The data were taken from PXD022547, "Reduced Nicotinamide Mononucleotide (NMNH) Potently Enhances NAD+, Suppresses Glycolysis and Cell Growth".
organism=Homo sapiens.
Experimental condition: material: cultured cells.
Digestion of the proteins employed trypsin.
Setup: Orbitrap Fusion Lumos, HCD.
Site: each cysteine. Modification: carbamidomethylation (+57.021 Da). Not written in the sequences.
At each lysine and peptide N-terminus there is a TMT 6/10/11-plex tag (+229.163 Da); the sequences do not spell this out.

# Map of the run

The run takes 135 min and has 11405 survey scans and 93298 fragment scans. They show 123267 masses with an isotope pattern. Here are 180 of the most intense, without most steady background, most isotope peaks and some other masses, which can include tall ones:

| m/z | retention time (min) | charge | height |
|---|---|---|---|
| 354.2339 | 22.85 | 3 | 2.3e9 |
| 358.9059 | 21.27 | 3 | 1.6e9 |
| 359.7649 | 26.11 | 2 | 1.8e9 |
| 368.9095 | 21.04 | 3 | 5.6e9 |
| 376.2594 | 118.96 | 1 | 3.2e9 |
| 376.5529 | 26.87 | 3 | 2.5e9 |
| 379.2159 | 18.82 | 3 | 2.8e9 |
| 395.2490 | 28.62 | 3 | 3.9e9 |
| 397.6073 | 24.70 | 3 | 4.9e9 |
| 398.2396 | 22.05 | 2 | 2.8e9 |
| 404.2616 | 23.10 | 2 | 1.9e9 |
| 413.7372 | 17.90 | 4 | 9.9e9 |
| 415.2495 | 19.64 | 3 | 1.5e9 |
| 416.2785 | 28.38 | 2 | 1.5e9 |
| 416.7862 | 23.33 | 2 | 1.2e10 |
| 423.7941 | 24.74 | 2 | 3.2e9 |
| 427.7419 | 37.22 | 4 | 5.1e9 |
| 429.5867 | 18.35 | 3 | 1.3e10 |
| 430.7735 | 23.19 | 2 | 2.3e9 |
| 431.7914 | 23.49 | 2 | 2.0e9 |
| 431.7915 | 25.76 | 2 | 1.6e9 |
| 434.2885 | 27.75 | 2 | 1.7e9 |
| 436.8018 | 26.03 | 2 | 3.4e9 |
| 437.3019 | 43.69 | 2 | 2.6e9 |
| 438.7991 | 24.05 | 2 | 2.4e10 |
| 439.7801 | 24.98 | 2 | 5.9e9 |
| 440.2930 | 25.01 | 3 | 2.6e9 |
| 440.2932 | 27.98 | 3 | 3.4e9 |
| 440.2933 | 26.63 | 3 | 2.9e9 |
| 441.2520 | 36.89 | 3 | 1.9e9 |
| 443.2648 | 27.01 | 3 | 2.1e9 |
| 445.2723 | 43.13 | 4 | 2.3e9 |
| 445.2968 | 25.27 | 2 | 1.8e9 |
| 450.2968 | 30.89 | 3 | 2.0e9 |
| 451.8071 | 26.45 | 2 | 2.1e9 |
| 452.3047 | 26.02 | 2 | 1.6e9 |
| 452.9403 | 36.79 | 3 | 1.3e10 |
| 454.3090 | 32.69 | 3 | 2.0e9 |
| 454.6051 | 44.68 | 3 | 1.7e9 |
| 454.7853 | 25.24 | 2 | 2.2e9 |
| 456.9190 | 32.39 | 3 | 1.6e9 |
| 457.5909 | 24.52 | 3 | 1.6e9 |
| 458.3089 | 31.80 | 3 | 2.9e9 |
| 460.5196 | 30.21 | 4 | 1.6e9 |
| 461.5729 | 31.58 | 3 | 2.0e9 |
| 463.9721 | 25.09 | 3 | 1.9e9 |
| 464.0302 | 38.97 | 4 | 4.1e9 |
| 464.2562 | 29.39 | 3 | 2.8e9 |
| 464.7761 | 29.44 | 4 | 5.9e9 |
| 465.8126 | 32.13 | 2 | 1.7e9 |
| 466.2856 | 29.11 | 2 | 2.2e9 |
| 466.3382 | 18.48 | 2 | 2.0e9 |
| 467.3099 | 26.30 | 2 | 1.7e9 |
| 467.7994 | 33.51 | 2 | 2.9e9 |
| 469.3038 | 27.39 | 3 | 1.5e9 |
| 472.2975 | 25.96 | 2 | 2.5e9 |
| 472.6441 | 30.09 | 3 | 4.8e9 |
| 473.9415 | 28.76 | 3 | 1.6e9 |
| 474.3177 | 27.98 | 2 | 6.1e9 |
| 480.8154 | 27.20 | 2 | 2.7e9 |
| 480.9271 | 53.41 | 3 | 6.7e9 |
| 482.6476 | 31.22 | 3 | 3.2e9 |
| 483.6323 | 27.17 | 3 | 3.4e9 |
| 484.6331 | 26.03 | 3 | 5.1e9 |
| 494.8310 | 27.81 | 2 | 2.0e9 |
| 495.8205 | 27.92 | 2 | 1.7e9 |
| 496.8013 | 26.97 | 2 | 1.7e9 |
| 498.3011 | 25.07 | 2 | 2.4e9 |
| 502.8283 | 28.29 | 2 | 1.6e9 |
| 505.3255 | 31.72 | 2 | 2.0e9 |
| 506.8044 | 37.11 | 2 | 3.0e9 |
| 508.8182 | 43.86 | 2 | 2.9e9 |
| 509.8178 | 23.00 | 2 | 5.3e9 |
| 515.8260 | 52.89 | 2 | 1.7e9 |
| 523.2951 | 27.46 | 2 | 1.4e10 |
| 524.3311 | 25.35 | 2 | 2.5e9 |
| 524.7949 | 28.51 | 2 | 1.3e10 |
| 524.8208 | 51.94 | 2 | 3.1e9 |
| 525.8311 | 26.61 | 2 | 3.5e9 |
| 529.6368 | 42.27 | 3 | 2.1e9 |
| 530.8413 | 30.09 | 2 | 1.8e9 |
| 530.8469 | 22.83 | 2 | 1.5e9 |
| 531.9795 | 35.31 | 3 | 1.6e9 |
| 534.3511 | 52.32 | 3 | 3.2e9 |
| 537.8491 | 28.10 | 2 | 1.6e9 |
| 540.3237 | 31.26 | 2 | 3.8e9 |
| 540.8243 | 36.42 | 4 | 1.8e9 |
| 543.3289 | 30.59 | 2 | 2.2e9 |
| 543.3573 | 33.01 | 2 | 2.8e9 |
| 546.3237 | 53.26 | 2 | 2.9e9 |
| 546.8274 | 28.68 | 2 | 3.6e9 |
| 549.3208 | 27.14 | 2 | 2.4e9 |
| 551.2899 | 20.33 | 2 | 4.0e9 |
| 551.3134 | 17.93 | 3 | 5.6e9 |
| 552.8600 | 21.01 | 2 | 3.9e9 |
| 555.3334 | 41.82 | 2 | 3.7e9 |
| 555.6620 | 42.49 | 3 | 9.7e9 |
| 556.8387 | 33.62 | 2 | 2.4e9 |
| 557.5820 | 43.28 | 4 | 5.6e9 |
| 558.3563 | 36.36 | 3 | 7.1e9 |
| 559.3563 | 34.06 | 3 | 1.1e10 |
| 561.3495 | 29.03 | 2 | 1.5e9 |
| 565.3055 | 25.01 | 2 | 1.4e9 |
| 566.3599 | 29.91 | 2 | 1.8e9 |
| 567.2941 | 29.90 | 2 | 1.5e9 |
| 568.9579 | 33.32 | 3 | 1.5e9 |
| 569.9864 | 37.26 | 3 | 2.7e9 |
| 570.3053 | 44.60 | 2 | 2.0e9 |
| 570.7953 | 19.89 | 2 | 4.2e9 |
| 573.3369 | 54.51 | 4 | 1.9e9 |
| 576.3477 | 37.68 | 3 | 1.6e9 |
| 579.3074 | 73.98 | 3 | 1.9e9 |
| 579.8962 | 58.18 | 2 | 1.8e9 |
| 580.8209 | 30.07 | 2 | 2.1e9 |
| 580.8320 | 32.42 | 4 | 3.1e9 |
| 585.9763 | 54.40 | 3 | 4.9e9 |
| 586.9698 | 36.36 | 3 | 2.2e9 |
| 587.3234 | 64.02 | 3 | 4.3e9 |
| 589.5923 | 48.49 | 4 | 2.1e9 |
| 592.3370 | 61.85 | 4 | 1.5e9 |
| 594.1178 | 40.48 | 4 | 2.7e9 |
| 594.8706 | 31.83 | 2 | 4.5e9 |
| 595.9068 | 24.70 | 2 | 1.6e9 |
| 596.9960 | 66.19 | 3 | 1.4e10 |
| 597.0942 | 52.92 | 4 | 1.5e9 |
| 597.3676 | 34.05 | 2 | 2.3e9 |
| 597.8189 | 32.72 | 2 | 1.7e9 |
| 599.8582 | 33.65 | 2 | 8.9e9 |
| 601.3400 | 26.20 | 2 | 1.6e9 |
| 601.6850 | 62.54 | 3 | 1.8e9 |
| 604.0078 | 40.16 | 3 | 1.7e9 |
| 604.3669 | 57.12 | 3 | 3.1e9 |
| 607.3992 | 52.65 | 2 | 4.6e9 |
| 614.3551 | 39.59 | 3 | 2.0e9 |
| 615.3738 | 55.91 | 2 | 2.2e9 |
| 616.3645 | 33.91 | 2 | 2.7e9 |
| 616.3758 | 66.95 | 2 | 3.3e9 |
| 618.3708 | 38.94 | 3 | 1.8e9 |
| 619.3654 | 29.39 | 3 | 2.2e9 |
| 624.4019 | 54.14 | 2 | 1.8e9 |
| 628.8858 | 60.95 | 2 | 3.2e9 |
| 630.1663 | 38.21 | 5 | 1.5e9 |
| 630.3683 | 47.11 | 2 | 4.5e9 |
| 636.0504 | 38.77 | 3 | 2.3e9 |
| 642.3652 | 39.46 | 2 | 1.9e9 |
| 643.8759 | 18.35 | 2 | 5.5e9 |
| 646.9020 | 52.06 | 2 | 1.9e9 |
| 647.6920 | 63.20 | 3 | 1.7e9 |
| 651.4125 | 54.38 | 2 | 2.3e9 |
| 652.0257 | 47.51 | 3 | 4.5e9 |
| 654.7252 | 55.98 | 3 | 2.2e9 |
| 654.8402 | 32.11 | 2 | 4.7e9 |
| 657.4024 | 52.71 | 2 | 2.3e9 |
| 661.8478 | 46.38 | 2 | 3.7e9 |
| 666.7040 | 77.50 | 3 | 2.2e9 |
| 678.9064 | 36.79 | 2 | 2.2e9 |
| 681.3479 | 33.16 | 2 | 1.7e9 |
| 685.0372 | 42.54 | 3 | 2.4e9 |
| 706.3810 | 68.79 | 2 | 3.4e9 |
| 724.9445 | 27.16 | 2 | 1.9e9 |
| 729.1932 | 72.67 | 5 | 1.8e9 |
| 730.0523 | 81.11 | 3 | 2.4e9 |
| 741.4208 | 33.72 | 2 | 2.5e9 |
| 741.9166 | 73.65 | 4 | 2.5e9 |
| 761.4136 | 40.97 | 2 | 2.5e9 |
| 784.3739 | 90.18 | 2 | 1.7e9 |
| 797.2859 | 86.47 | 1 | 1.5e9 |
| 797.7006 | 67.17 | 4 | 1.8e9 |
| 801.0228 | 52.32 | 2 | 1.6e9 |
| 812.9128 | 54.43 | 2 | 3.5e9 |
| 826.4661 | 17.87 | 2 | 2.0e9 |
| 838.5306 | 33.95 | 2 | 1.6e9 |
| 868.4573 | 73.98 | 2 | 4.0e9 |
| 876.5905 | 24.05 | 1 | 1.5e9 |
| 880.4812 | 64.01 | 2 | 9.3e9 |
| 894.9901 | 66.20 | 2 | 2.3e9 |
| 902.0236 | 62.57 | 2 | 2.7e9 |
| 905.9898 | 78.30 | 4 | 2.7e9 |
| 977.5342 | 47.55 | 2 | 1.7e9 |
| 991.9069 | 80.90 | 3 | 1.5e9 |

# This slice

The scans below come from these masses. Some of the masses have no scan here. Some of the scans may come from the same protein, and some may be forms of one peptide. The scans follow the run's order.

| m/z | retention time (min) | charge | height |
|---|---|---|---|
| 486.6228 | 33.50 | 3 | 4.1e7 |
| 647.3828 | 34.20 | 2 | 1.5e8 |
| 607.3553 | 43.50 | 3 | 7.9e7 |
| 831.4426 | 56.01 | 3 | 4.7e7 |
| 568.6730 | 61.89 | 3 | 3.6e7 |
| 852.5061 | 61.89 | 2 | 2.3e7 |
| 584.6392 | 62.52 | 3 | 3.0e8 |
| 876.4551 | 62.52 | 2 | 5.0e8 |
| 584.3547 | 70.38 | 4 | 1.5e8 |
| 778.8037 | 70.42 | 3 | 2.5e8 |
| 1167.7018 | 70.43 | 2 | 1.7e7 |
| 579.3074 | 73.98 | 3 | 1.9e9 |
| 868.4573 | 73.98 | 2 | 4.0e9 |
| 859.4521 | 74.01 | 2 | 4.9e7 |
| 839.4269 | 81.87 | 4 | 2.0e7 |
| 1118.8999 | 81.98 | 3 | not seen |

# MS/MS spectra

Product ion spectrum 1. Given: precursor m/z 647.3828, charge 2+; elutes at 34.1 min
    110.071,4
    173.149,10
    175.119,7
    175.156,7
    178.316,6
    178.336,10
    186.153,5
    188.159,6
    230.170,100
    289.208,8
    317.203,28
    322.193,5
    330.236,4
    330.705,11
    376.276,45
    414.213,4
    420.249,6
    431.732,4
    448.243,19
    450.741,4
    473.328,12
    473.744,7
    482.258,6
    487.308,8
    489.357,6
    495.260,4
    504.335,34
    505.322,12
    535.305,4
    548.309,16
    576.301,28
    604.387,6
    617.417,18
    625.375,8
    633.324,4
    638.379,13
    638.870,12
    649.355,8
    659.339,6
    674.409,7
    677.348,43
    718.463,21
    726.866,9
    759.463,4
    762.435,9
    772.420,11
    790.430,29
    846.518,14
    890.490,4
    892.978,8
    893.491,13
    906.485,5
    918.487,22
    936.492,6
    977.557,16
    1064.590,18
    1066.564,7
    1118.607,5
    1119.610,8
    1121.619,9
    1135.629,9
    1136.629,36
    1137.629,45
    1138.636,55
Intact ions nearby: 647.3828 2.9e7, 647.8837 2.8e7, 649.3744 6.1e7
Proposed peptide: SMQTIQK, probability 99%
From: Keratin, type I cytoskeletal 18 (KRT18, P05783) (or a close relative)
Ion assignments: 376.276 [y1], 504.335 [y2], 617.417 [y3], 718.463 [y4], 846.518 [y5], 977.557 [y6], 317.203 [b1], 448.243 [b2], 576.301 [b3], 677.348 [b4], 790.430 [b5], 918.487 [b6], 487.308 [y2-NH3], 659.339 [b4-H2O], 772.420 [b5-H2O], 289.208 [a1], 420.249 [a2], 548.309 [a3], 649.355 [a4], 762.435 [a5], 890.490 [a6], 638.379 [prec-H2O²⁺], 638.870 [prec-NH3²⁺], 230.170 [cleaved tag]

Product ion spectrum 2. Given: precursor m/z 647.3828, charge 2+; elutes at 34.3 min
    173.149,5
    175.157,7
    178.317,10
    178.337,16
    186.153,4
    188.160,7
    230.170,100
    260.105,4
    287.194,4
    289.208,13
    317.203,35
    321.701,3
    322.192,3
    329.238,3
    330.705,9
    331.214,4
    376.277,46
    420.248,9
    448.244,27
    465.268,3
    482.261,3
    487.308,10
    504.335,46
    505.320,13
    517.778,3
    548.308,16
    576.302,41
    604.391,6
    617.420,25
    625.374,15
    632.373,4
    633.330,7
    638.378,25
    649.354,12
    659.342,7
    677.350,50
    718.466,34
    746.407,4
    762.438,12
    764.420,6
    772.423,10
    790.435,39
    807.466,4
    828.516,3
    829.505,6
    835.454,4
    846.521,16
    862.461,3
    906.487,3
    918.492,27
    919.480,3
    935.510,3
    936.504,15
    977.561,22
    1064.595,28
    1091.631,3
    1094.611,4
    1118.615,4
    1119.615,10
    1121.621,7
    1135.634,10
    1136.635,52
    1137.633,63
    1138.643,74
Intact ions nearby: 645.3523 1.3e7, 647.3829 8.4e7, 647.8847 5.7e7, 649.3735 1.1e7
The same precursor as scan 1 and at about the same time. The peaks in common include that scan's b5, b6, y1, y2, y3, y4, y5 and y6.
Proposed peptide: SMQTIQK, probability 99%
From: Keratin, type I cytoskeletal 18 (KRT18, P05783) (or a close relative)
Ion assignments: 376.277 [y1], 504.335 [y2], 617.420 [y3], 718.466 [y4], 846.521 [y5], 977.561 [y6], 317.203 [b1], 448.244 [b2], 576.302 [b3], 677.350 [b4], 790.435 [b5], 918.492 [b6], 487.308 [y2-NH3], 828.516 [y5-H2O], 829.505 [y5-NH3], 659.342 [b4-H2O], 772.423 [b5-H2O], 289.208 [a1], 420.248 [a2], 548.308 [a3], 649.354 [a4], 762.438 [a5], 638.378 [prec-H2O²⁺], 260.105 [internal-MQ], 230.170 [cleaved tag]

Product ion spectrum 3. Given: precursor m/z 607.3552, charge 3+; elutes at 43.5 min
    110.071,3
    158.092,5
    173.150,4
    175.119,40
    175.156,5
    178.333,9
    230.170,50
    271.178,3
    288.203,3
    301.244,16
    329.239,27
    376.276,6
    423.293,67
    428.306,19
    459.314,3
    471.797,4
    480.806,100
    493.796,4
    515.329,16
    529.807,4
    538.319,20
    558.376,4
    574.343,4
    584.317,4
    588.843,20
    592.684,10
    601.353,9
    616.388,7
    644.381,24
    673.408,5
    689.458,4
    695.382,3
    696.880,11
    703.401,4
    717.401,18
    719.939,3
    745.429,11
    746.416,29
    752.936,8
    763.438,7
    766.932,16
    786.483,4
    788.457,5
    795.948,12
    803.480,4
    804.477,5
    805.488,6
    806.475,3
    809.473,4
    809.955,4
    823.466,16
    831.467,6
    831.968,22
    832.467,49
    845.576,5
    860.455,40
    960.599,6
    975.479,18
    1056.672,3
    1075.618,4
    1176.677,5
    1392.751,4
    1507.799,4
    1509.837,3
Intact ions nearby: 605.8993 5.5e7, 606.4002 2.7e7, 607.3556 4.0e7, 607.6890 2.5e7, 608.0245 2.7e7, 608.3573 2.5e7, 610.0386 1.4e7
Proposed peptide: VVSETN[Deamidated]DTKVLR, probability 99%
From: Keratin, type I cytoskeletal 18 (KRT18, P05783) (or a close relative)
Ion assignments: 175.119 [y1], 288.203 [y2], 845.576 [y5], 423.293 [y5²⁺], 960.599 [y6], 480.806 [y6²⁺], 538.319 [y7²⁺], 1176.677 [y8], 588.843 [y8²⁺], 1392.751 [y10], 696.880 [y10²⁺], 746.416 [y11²⁺], 329.239 [b1], 428.306 [b2], 644.381 [b4], 745.429 [b5], 860.455 [b6], 975.479 [b7], 717.401 [b9²⁺], 766.932 [b10²⁺], 823.466 [b11²⁺], 158.092 [y1-NH3], 271.178 [y2-NH3], 471.797 [y6-H2O²⁺], 529.807 [y7-NH3²⁺], 301.244 [a1], 616.388 [a4], 601.353 [prec-H2O³⁺], 459.314 [internal-TK], 574.343 [internal-DTK], 673.408 [internal-DTKV], 230.170 [cleaved tag]

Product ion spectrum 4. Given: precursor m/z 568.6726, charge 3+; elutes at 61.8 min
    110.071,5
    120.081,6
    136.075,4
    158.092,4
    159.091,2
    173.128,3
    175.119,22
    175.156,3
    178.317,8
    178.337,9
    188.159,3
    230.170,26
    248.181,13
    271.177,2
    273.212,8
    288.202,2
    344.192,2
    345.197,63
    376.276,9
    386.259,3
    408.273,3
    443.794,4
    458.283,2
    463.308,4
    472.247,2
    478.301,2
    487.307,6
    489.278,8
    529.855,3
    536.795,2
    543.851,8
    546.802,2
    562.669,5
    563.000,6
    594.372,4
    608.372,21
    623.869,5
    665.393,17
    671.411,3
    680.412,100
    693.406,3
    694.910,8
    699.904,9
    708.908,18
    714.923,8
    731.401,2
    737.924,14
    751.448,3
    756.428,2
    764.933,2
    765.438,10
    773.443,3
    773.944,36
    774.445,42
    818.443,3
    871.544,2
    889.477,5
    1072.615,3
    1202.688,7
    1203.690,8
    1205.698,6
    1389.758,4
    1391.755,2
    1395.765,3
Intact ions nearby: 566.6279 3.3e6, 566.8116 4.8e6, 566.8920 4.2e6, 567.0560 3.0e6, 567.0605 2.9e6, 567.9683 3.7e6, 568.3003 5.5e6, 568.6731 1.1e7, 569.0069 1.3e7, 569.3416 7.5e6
Proposed peptide: N[Deamidated]LKASLENSLR, probability 99%
From: Keratin, type I cytoskeletal 18 (KRT18, P05783) (or a close relative)
Ion assignments: 175.119 [y1], 288.202 [y2], 489.278 [y4], 731.401 [y6], 818.443 [y7], 889.477 [y8], 623.869 [y9²⁺], 680.412 [y10²⁺], 345.197 [b1], 458.283 [b2], 408.273 [b3²⁺], 443.794 [b4²⁺], 487.307 [b5²⁺], 543.851 [b6²⁺], 608.372 [b7²⁺], 665.393 [b8²⁺], 708.908 [b9²⁺], 158.092 [y1-NH3], 271.177 [y2-NH3], 472.247 [y4-NH3], 671.411 [y10-H2O²⁺], 478.301 [b5-H2O²⁺], 699.904 [b9-H2O²⁺], 562.669 [prec-H2O³⁺], 563.000 [prec-NH3³⁺], 230.170 [cleaved tag]

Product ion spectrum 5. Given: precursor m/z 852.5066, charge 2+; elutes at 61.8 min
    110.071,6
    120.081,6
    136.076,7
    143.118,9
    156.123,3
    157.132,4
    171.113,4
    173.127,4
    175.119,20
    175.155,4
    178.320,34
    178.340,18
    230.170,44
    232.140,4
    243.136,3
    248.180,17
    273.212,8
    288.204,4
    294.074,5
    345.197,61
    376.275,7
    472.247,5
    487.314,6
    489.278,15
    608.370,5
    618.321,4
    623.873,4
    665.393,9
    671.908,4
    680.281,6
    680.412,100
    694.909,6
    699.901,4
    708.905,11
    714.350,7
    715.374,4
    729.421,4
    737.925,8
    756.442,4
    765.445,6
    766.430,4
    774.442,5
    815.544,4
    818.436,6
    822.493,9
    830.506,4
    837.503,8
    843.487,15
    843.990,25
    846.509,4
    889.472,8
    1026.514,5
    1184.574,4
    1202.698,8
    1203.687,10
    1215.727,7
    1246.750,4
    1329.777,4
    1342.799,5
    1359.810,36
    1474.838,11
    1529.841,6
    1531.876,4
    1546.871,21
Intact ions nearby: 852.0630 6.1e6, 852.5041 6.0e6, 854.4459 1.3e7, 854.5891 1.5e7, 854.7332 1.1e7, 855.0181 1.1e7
The same neutral mass as scan 4, in a different charge state and at about the same time. Recurring here: scan 4's b9²⁺, y1, y2, y4, y7, y8, y9²⁺ and y10²⁺.
Proposed peptide: N[Deamidated]LKASLENSLR, probability 99%
From: Keratin, type I cytoskeletal 18 (KRT18, P05783) (or a close relative)
Ion assignments: 175.119 [y1], 288.204 [y2], 489.278 [y4], 618.321 [y5], 818.436 [y7], 889.472 [y8], 623.873 [y9²⁺], 1359.810 [y10], 680.412 [y10²⁺], 345.197 [b1], 815.544 [b3], 487.314 [b5²⁺], 1215.727 [b7], 608.370 [b7²⁺], 1329.777 [b8], 665.393 [b8²⁺], 708.905 [b9²⁺], 765.445 [b10²⁺], 472.247 [y4-NH3], 1342.799 [y10-NH3], 671.908 [y10-NH3²⁺], 699.901 [b9-H2O²⁺], 756.442 [b10-H2O²⁺], 843.990 [prec-NH3²⁺], 243.136 [internal-LE], 230.170 [cleaved tag]

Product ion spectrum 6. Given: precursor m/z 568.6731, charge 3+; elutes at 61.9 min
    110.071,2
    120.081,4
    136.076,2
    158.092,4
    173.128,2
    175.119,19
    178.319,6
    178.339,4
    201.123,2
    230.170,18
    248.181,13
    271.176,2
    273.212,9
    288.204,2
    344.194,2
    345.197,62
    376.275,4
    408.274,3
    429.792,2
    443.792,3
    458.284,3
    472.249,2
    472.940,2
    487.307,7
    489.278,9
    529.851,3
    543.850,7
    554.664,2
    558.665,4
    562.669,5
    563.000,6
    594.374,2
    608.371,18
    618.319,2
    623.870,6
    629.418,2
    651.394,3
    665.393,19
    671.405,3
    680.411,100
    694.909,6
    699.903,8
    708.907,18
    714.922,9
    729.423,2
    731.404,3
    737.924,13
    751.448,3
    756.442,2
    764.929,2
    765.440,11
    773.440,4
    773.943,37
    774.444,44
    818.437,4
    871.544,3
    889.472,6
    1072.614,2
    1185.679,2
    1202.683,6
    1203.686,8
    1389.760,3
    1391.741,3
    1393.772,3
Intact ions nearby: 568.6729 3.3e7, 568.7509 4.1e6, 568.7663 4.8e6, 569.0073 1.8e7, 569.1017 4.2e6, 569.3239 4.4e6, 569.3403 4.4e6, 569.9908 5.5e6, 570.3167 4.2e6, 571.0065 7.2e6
Same neutral mass as scan 5, in a different charge state and at about the same time. Shared peaks include that scan's y1, y2, y4, y5, y7, y8, y9²⁺ and y10²⁺.
Proposed peptide: N[Deamidated]LKASLENSLR, probability 99%
From: Keratin, type I cytoskeletal 18 (KRT18, P05783) (or a close relative)
Ion assignments: 175.119 [y1], 288.204 [y2], 489.278 [y4], 618.319 [y5], 731.404 [y6], 818.437 [y7], 889.472 [y8], 623.870 [y9²⁺], 680.411 [y10²⁺], 345.197 [b1], 458.284 [b2], 408.274 [b3²⁺], 443.792 [b4²⁺], 487.307 [b5²⁺], 543.850 [b6²⁺], 608.371 [b7²⁺], 665.393 [b8²⁺], 708.907 [b9²⁺], 158.092 [y1-NH3], 271.176 [y2-NH3], 472.249 [y4-NH3], 671.405 [y10-H2O²⁺], 699.903 [b9-H2O²⁺], 756.442 [b10-H2O²⁺], 562.669 [prec-H2O³⁺], 563.000 [prec-NH3³⁺], 173.128 [internal-SL-CO], 201.123 [internal-SL], 629.418 [internal-LKAS], 230.170 [cleaved tag]

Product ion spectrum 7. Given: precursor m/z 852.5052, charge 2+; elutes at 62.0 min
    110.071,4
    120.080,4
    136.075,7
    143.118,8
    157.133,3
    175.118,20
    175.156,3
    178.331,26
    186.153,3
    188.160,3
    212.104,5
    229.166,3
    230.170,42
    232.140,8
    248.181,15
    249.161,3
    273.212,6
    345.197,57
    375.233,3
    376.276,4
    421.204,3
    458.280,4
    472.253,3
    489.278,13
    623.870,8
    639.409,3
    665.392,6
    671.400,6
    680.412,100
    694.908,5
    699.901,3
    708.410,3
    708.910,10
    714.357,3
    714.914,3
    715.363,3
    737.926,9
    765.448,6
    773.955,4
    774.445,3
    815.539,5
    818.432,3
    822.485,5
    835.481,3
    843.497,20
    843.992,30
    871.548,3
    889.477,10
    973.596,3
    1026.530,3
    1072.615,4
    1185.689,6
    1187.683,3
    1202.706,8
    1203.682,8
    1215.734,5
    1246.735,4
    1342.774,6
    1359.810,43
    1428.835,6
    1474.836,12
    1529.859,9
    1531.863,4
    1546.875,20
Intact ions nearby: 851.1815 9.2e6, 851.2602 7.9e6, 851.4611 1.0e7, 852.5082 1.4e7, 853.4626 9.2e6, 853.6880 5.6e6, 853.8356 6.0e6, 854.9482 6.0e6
Same neutral mass as scan 4, in a different charge state and at about the same time. Recurring here: that scan's b8²⁺, b9²⁺, y1, y4, y7, y8, y9²⁺ and y10²⁺.
Proposed peptide: N[Deamidated]LKASLENSLR, probability 99%
From: Keratin, type I cytoskeletal 18 (KRT18, P05783) (or a close relative)
Ion assignments: 175.118 [y1], 375.233 [y3], 489.278 [y4], 818.432 [y7], 889.477 [y8], 1246.735 [y9], 623.870 [y9²⁺], 1359.810 [y10], 680.412 [y10²⁺], 345.197 [b1], 458.280 [b2], 815.539 [b3], 973.596 [b5], 1215.734 [b7], 665.392 [b8²⁺], 708.910 [b9²⁺], 765.448 [b10²⁺], 472.253 [y4-NH3], 1342.774 [y10-NH3], 671.400 [y10-H2O²⁺], 699.901 [b9-H2O²⁺], 843.497 [prec-H2O²⁺], 843.992 [prec-NH3²⁺], 230.170 [cleaved tag]

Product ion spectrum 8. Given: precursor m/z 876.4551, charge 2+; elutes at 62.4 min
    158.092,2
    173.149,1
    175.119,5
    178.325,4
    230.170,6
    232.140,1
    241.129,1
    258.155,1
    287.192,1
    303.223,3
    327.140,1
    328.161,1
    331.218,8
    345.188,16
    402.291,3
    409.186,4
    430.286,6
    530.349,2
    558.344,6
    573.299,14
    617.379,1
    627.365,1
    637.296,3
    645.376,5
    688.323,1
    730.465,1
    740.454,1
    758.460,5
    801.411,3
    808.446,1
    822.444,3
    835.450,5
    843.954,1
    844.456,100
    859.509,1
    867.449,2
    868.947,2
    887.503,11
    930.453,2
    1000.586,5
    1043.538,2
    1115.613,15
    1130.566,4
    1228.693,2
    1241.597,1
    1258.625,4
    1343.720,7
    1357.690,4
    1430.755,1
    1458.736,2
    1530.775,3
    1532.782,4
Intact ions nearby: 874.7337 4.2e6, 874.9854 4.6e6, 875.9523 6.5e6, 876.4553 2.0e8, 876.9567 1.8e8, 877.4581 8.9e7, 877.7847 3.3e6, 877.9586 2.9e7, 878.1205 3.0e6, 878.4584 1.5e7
Proposed peptide: TVQSLEIDLDSM[Oxidation]R, probability 99%
From: Keratin, type I cytoskeletal 18 (KRT18, P05783) (or a close relative)
Ion assignments: 175.119 [y1], 409.186 [y3], 637.296 [y5], 331.218 [b1], 430.286 [b2], 558.344 [b3], 645.376 [b4], 758.460 [b5], 887.503 [b6], 1000.586 [b7], 1115.613 [b8], 1228.693 [b9], 1343.720 [b10], 1430.755 [b11], 158.092 [y1-NH3], 258.155 [y2-CH4SO], 345.188 [y3-CH4SO], 573.299 [y5-CH4SO], 688.323 [y6-CH4SO], 801.411 [y7-CH4SO], 930.453 [y8-CH4SO], 1043.538 [y9-CH4SO], 1130.566 [y10-CH4SO], 1258.625 [y11-CH4SO], 1357.690 [y12-CH4SO], 627.365 [b4-H2O], 740.454 [b5-H2O], 303.223 [a1], 402.291 [a2], 530.349 [a3], 617.379 [a4], 730.465 [a5], 859.509 [a6], 844.456 [prec-CH4SO²⁺], 867.449 [prec-H2O²⁺], 230.170 [cleaved tag]

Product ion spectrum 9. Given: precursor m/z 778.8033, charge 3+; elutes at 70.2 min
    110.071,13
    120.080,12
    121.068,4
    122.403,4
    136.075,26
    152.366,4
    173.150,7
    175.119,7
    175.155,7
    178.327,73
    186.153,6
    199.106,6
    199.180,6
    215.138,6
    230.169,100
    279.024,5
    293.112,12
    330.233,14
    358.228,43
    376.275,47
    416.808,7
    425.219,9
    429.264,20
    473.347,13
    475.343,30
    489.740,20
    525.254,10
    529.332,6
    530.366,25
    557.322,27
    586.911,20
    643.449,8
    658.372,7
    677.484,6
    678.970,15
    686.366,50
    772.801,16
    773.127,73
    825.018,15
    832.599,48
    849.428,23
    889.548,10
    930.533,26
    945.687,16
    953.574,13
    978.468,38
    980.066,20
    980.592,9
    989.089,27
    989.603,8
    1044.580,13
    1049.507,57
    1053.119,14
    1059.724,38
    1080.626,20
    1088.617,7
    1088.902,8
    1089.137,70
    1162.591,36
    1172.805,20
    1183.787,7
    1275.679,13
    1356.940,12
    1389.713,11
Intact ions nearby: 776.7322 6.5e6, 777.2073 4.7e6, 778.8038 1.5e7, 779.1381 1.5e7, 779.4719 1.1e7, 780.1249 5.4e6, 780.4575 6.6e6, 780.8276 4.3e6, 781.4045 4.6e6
Proposed peptide: QAQEYEALLNIKVK, probability 99%
From: Keratin, type I cytoskeletal 18 (KRT18, P05783) (or a close relative)
Ion assignments: 376.275 [y1], 475.343 [y2], 832.599 [y3], 416.808 [y3²⁺], 945.687 [y4], 473.347 [y4²⁺], 1059.724 [y5], 530.366 [y5²⁺], 1172.805 [y6], 586.911 [y6²⁺], 643.449 [y7²⁺], 1356.940 [y8], 678.970 [y8²⁺], 825.018 [y10²⁺], 889.548 [y11²⁺], 953.574 [y12²⁺], 989.089 [y13²⁺], 358.228 [b1], 429.264 [b2], 557.322 [b3], 686.366 [b4], 849.428 [b5], 978.468 [b6], 1049.507 [b7], 1162.591 [b8], 1275.679 [b9], 1389.713 [b10], 930.533 [b12²⁺], 980.066 [b13²⁺], 330.233 [a1], 529.332 [a3], 658.372 [a4], 772.801 [prec-H2O³⁺], 773.127 [prec-NH3³⁺], 293.112 [internal-EY], 136.075 [immonium Y], 230.169 [cleaved tag]

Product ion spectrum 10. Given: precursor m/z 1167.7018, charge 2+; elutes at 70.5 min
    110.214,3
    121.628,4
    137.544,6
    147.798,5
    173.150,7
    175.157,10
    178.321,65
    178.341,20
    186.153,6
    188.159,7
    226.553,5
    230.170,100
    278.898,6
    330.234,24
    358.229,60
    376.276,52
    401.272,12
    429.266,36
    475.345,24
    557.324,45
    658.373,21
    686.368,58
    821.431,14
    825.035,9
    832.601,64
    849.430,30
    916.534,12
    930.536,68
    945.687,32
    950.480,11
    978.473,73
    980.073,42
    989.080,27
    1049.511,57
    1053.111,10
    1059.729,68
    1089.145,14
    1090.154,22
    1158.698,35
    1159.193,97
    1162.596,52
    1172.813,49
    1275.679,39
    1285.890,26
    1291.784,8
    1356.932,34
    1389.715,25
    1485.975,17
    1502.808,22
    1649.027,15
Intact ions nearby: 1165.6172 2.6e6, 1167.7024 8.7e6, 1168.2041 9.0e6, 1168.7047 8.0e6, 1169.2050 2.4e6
Same neutral mass as scan 9, in a different charge state and at about the same time. Shared peaks include that scan's b13²⁺, y1, y2, y3, y4, y5, y6 and y8.
Proposed peptide: QAQEYEALLNIKVK, probability 99%
From: Keratin, type I cytoskeletal 18 (KRT18, P05783) (or a close relative)
Ion assignments: 376.276 [y1], 475.345 [y2], 832.601 [y3], 945.687 [y4], 1059.729 [y5], 1172.813 [y6], 1285.890 [y7], 1356.932 [y8], 1485.975 [y9], 1649.027 [y10], 358.229 [b1], 429.266 [b2], 557.324 [b3], 686.368 [b4], 849.430 [b5], 978.473 [b6], 1049.511 [b7], 1162.596 [b8], 1275.679 [b9], 1389.715 [b10], 1502.808 [b11], 930.536 [b12²⁺], 980.073 [b13²⁺], 330.234 [a1], 401.272 [a2], 658.373 [a4], 821.431 [a5], 950.480 [a6], 1158.698 [prec-H2O²⁺], 1159.193 [prec-NH3²⁺], 230.170 [cleaved tag]

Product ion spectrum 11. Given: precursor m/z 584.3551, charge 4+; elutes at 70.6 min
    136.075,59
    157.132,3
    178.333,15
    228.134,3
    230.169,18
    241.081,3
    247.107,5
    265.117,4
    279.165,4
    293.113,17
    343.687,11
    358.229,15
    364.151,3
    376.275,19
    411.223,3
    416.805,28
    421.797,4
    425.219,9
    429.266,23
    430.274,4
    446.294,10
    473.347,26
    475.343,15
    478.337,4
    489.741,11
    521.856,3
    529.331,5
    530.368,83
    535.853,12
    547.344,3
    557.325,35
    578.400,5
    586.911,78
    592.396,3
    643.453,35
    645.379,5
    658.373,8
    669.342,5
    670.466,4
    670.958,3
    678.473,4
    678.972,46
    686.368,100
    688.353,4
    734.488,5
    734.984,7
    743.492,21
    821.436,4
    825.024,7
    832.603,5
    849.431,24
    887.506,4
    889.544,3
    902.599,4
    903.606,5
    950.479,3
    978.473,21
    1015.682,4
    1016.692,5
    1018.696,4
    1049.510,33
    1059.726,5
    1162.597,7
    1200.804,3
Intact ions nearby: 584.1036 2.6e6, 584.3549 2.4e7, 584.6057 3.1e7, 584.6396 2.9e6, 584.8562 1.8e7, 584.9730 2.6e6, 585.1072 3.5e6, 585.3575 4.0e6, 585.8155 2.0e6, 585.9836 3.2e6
The same neutral mass as scan 10, in a different charge state and at about the same time. Recurring here: that scan's b5, b6, b7, b8, y1, y2, y3 and y5.
Proposed peptide: QAQEYEALLNIKVK, probability 99%
From: Keratin, type I cytoskeletal 18 (KRT18, P05783) (or a close relative)
Ion assignments: 376.275 [y1], 475.343 [y2], 832.603 [y3], 416.805 [y3²⁺], 473.347 [y4²⁺], 1059.726 [y5], 530.368 [y5²⁺], 586.911 [y6²⁺], 643.453 [y7²⁺], 678.972 [y8²⁺], 743.492 [y9²⁺], 825.024 [y10²⁺], 889.544 [y11²⁺], 358.229 [b1], 429.266 [b2], 557.325 [b3], 686.368 [b4], 849.431 [b5], 978.473 [b6], 1049.510 [b7], 1162.597 [b8], 521.856 [y5-NH3²⁺], 578.400 [y6-NH3²⁺], 734.488 [y9-H2O²⁺], 734.984 [y9-NH3²⁺], 669.342 [b4-NH3], 529.331 [a3], 658.373 [a4], 821.436 [a5], 950.479 [a6], 228.134 [internal-LN], 265.117 [internal-EY-CO], 293.113 [internal-EY], 364.151 [internal-YEA], 136.075 [immonium Y], 230.169 [cleaved tag]

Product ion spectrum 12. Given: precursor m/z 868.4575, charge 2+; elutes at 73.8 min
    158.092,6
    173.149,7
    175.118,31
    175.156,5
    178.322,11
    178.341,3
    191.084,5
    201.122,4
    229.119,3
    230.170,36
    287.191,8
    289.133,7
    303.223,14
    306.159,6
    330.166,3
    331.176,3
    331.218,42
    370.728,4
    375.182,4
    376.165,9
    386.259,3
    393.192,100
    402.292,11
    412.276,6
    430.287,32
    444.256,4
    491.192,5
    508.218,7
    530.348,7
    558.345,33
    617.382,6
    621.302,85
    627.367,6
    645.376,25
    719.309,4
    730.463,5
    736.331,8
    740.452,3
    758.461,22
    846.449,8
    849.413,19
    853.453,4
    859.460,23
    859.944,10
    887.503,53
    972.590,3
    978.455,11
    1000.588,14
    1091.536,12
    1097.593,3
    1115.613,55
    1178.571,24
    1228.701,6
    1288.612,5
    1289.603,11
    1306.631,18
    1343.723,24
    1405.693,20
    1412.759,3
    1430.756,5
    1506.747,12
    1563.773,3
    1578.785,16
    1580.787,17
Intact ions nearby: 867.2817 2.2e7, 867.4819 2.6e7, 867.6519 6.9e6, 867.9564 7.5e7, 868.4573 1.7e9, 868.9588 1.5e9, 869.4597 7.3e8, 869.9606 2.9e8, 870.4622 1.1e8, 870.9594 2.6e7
Against scan 8, this peptide measures about 16.00 Da lighter. Shared peaks include that scan's b5, b6, b7, b8, b9, b10, b11 and y1. Moved by the same mass: that scan's y3 to 393.192, y5 to 621.302.
Proposed peptide: TVQSLEIDLDSMR, probability 99%
From: Keratin, type I cytoskeletal 18 (KRT18, P05783) (or a close relative)
Ion assignments: 175.118 [y1], 306.159 [y2], 393.192 [y3], 508.218 [y4], 621.302 [y5], 736.331 [y6], 849.413 [y7], 978.455 [y8], 1091.536 [y9], 1178.571 [y10], 1306.631 [y11], 1405.693 [y12], 331.218 [b1], 430.287 [b2], 558.345 [b3], 645.376 [b4], 758.461 [b5], 887.503 [b6], 1000.588 [b7], 1115.613 [b8], 1228.701 [b9], 1343.723 [b10], 1430.756 [b11], 158.092 [y1-NH3], 289.133 [y2-NH3], 375.182 [y3-H2O], 376.165 [y3-NH3], 491.192 [y4-NH3], 719.309 [y6-NH3], 1288.612 [y11-H2O], 1289.603 [y11-NH3], 412.276 [b2-H2O], 627.367 [b4-H2O], 740.452 [b5-H2O], 1412.759 [b11-H2O], 303.223 [a1], 402.292 [a2], 530.348 [a3], 617.382 [a4], 730.463 [a5], 972.590 [a7], 859.460 [prec-H2O²⁺], 859.944 [prec-NH3²⁺], 201.122 [internal-SL], 229.119 [internal-ID], 330.166 [internal-SLE], 230.170 [cleaved tag]

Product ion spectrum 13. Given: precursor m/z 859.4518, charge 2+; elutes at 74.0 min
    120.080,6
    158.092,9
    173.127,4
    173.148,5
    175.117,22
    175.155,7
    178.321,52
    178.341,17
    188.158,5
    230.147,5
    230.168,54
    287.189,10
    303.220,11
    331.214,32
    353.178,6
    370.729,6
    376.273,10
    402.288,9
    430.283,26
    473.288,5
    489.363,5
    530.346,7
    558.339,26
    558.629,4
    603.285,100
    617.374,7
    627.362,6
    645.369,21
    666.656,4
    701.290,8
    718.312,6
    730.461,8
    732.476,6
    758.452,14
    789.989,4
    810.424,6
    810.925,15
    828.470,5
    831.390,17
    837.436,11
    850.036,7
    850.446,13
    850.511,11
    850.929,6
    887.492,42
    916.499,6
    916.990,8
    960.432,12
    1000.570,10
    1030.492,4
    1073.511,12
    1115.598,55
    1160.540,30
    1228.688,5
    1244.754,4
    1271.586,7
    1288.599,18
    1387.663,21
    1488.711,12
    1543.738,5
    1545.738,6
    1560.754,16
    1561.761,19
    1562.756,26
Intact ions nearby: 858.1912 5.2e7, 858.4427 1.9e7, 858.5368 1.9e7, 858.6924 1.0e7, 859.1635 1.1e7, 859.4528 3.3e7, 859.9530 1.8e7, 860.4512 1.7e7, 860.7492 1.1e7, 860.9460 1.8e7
Against scan 12, this peptide measures about 18.01 Da lighter. The peaks in common include scan 12's b3, b4, b5, b6, b7, b8, b9 and y1. Moved by the same mass: scan 12's y5 to 603.285, y6 to 718.312, y7 to 831.390, y8 to 960.432, y9 to 1073.511.
Proposed peptide: TVQSLEIDLD[Dehydrated]SMR, probability 65% or TVQSLEIDLDS[Dehydrated]MR, probability 20%
The site of the modification is ambiguous.
From: Keratin, type I cytoskeletal 18 (KRT18, P05783) (or a close relative)
Ion assignments (best match): 175.117 [y1], 603.285 [y5], 718.312 [y6], 831.390 [y7], 960.432 [y8], 1073.511 [y9], 1160.540 [y10], 1288.599 [y11], 1387.663 [y12], 331.214 [b1], 430.283 [b2], 558.339 [b3], 645.369 [b4], 758.452 [b5], 887.492 [b6], 1000.570 [b7], 1115.598 [b8], 1228.688 [b9], 1543.738 [b12], 158.092 [y1-NH3], 701.290 [y6-NH3], 1271.586 [y11-NH3], 627.362 [b4-H2O], 303.220 [a1], 402.288 [a2], 530.346 [a3], 617.374 [a4], 730.461 [a5], 850.446 [prec-H2O²⁺], 850.929 [prec-NH3²⁺], 230.168 [cleaved tag]

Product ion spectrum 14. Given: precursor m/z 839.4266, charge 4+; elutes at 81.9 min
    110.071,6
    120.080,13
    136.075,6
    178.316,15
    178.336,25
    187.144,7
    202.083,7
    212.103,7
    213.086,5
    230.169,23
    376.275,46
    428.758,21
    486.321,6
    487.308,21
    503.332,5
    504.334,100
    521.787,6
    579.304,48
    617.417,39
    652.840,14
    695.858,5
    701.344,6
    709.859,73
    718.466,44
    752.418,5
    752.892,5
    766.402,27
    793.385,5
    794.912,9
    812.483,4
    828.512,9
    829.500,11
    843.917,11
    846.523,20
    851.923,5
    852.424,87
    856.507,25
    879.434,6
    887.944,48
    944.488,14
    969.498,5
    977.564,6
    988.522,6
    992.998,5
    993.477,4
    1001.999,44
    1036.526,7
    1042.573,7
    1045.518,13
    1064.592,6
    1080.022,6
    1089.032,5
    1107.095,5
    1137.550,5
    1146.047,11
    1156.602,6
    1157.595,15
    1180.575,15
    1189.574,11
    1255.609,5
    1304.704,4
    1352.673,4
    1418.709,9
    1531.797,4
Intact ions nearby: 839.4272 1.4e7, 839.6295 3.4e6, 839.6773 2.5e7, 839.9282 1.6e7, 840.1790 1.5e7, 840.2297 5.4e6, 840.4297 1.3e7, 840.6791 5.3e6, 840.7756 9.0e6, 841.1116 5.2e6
Compared with scan 1, the neutral mass is about 2060.93 Da heavier. The peaks in common include scan 1's y1, y2, y3, y4, y5 and y6.
Proposed peptide: RLLEDGEDFNLGDALDSSNSMQTIQK, probability 99%
From: Keratin, type I cytoskeletal 18 (KRT18, P05783) (or a close relative)
Ion assignments: 376.275 [y1], 504.334 [y2], 617.417 [y3], 718.466 [y4], 846.523 [y5], 977.564 [y6], 1064.592 [y7], 856.507 [b5], 428.758 [b5²⁺], 1042.573 [b7], 521.787 [b7²⁺], 1157.595 [b8], 579.304 [b8²⁺], 652.840 [b9²⁺], 1418.709 [b10], 709.859 [b10²⁺], 1531.797 [b11], 766.402 [b11²⁺], 794.912 [b12²⁺], 852.424 [b13²⁺], 887.944 [b14²⁺], 944.488 [b15²⁺], 1001.999 [b16²⁺], 1045.518 [b17²⁺], 1089.032 [b18²⁺], 1146.047 [b19²⁺], 1189.574 [b20²⁺], 486.321 [y2-H2O], 487.308 [y2-NH3], 828.512 [y5-H2O], 829.500 [y5-NH3], 701.344 [b10-NH3²⁺], 843.917 [b13-NH3²⁺], 879.434 [b14-NH3²⁺], 992.998 [b16-H2O²⁺], 993.477 [b16-NH3²⁺], 1080.022 [b18-H2O²⁺], 202.083 [internal-SN], 120.080 [immonium F], 230.169 [cleaved tag]

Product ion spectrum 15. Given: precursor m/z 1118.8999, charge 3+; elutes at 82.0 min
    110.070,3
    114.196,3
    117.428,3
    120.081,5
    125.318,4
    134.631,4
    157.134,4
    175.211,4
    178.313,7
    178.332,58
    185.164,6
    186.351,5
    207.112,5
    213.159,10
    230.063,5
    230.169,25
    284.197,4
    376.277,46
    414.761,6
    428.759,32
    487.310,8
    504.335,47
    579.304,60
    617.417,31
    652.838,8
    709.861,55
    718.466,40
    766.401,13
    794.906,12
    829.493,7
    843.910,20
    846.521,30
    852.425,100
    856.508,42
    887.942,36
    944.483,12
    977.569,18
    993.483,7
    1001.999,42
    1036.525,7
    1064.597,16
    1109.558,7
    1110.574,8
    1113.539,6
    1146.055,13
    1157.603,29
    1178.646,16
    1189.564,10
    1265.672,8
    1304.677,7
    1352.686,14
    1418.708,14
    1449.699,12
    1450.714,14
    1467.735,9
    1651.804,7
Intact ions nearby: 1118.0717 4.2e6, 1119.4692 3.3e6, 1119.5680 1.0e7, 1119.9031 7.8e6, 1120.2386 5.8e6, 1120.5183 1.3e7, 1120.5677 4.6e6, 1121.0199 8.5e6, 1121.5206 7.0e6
Same neutral mass as scan 14, at another charge and at about the same time. Shared peaks include that scan's b20²⁺, y1, y2, y3, y4, y5, y6 and y7.
Proposed peptide: RLLEDGEDFNLGDALDSSNSMQTIQK, probability 99%
From: Keratin, type I cytoskeletal 18 (KRT18, P05783) (or a close relative)
Ion assignments: 376.277 [y1], 504.335 [y2], 617.417 [y3], 718.466 [y4], 846.521 [y5], 977.569 [y6], 1064.597 [y7], 1178.646 [y8], 1265.672 [y9], 1352.686 [y10], 1467.735 [y11], 856.508 [b5], 428.759 [b5²⁺], 1157.603 [b8], 579.304 [b8²⁺], 1304.677 [b9], 652.838 [b9²⁺], 1418.708 [b10], 709.861 [b10²⁺], 766.401 [b11²⁺], 794.906 [b12²⁺], 852.425 [b13²⁺], 887.942 [b14²⁺], 944.483 [b15²⁺], 1001.999 [b16²⁺], 1146.055 [b19²⁺], 1189.564 [b20²⁺], 487.310 [y2-NH3], 829.493 [y5-NH3], 414.761 [y5-H2O²⁺], 1450.714 [y11-NH3], 843.910 [b13-NH3²⁺], 993.483 [b16-NH3²⁺], 120.081 [immonium F], 230.169 [cleaved tag]

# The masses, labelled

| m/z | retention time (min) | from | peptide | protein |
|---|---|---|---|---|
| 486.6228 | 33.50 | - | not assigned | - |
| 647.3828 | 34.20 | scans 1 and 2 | SMQTIQK | KRT18 (or a close relative) |
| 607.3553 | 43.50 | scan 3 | VVSETN[Deamidated]DTKVLR | KRT18 (or a close relative) |
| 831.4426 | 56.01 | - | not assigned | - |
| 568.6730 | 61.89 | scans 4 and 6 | N[Deamidated]LKASLENSLR | KRT18 (or a close relative) |
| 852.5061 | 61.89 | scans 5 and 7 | N[Deamidated]LKASLENSLR | KRT18 (or a close relative) |
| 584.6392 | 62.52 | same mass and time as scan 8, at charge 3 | TVQSLEIDLDSM[Oxidation]R | KRT18 (or a close relative) |
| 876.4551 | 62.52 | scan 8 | TVQSLEIDLDSM[Oxidation]R | KRT18 (or a close relative) |
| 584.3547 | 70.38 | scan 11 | QAQEYEALLNIKVK | KRT18 (or a close relative) |
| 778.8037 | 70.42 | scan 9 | QAQEYEALLNIKVK | KRT18 (or a close relative) |
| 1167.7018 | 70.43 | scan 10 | QAQEYEALLNIKVK | KRT18 (or a close relative) |
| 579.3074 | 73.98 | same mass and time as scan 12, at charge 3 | TVQSLEIDLDSMR | KRT18 (or a close relative) |
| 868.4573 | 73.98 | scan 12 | TVQSLEIDLDSMR | KRT18 (or a close relative) |
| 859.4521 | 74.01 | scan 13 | TVQSLEIDLD[Dehydrated]SMR (site uncertain) | KRT18 (or a close relative) |
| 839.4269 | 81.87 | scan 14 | RLLEDGEDFNLGDALDSSNSMQTIQK | KRT18 (or a close relative) |
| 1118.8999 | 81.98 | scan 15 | RLLEDGEDFNLGDALDSSNSMQTIQK | KRT18 (or a close relative) |

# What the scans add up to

- Scans 1, 2, 3, 4, 5, 6, 7, 8, 9, 10, 11, 12, 13, 14 and 15: 6 peptides of Keratin, type I cytoskeletal 18 (KRT18, P05783). These scans cover residues 302-325, 359-372, 382-407 and 418-429 of its 430 residues.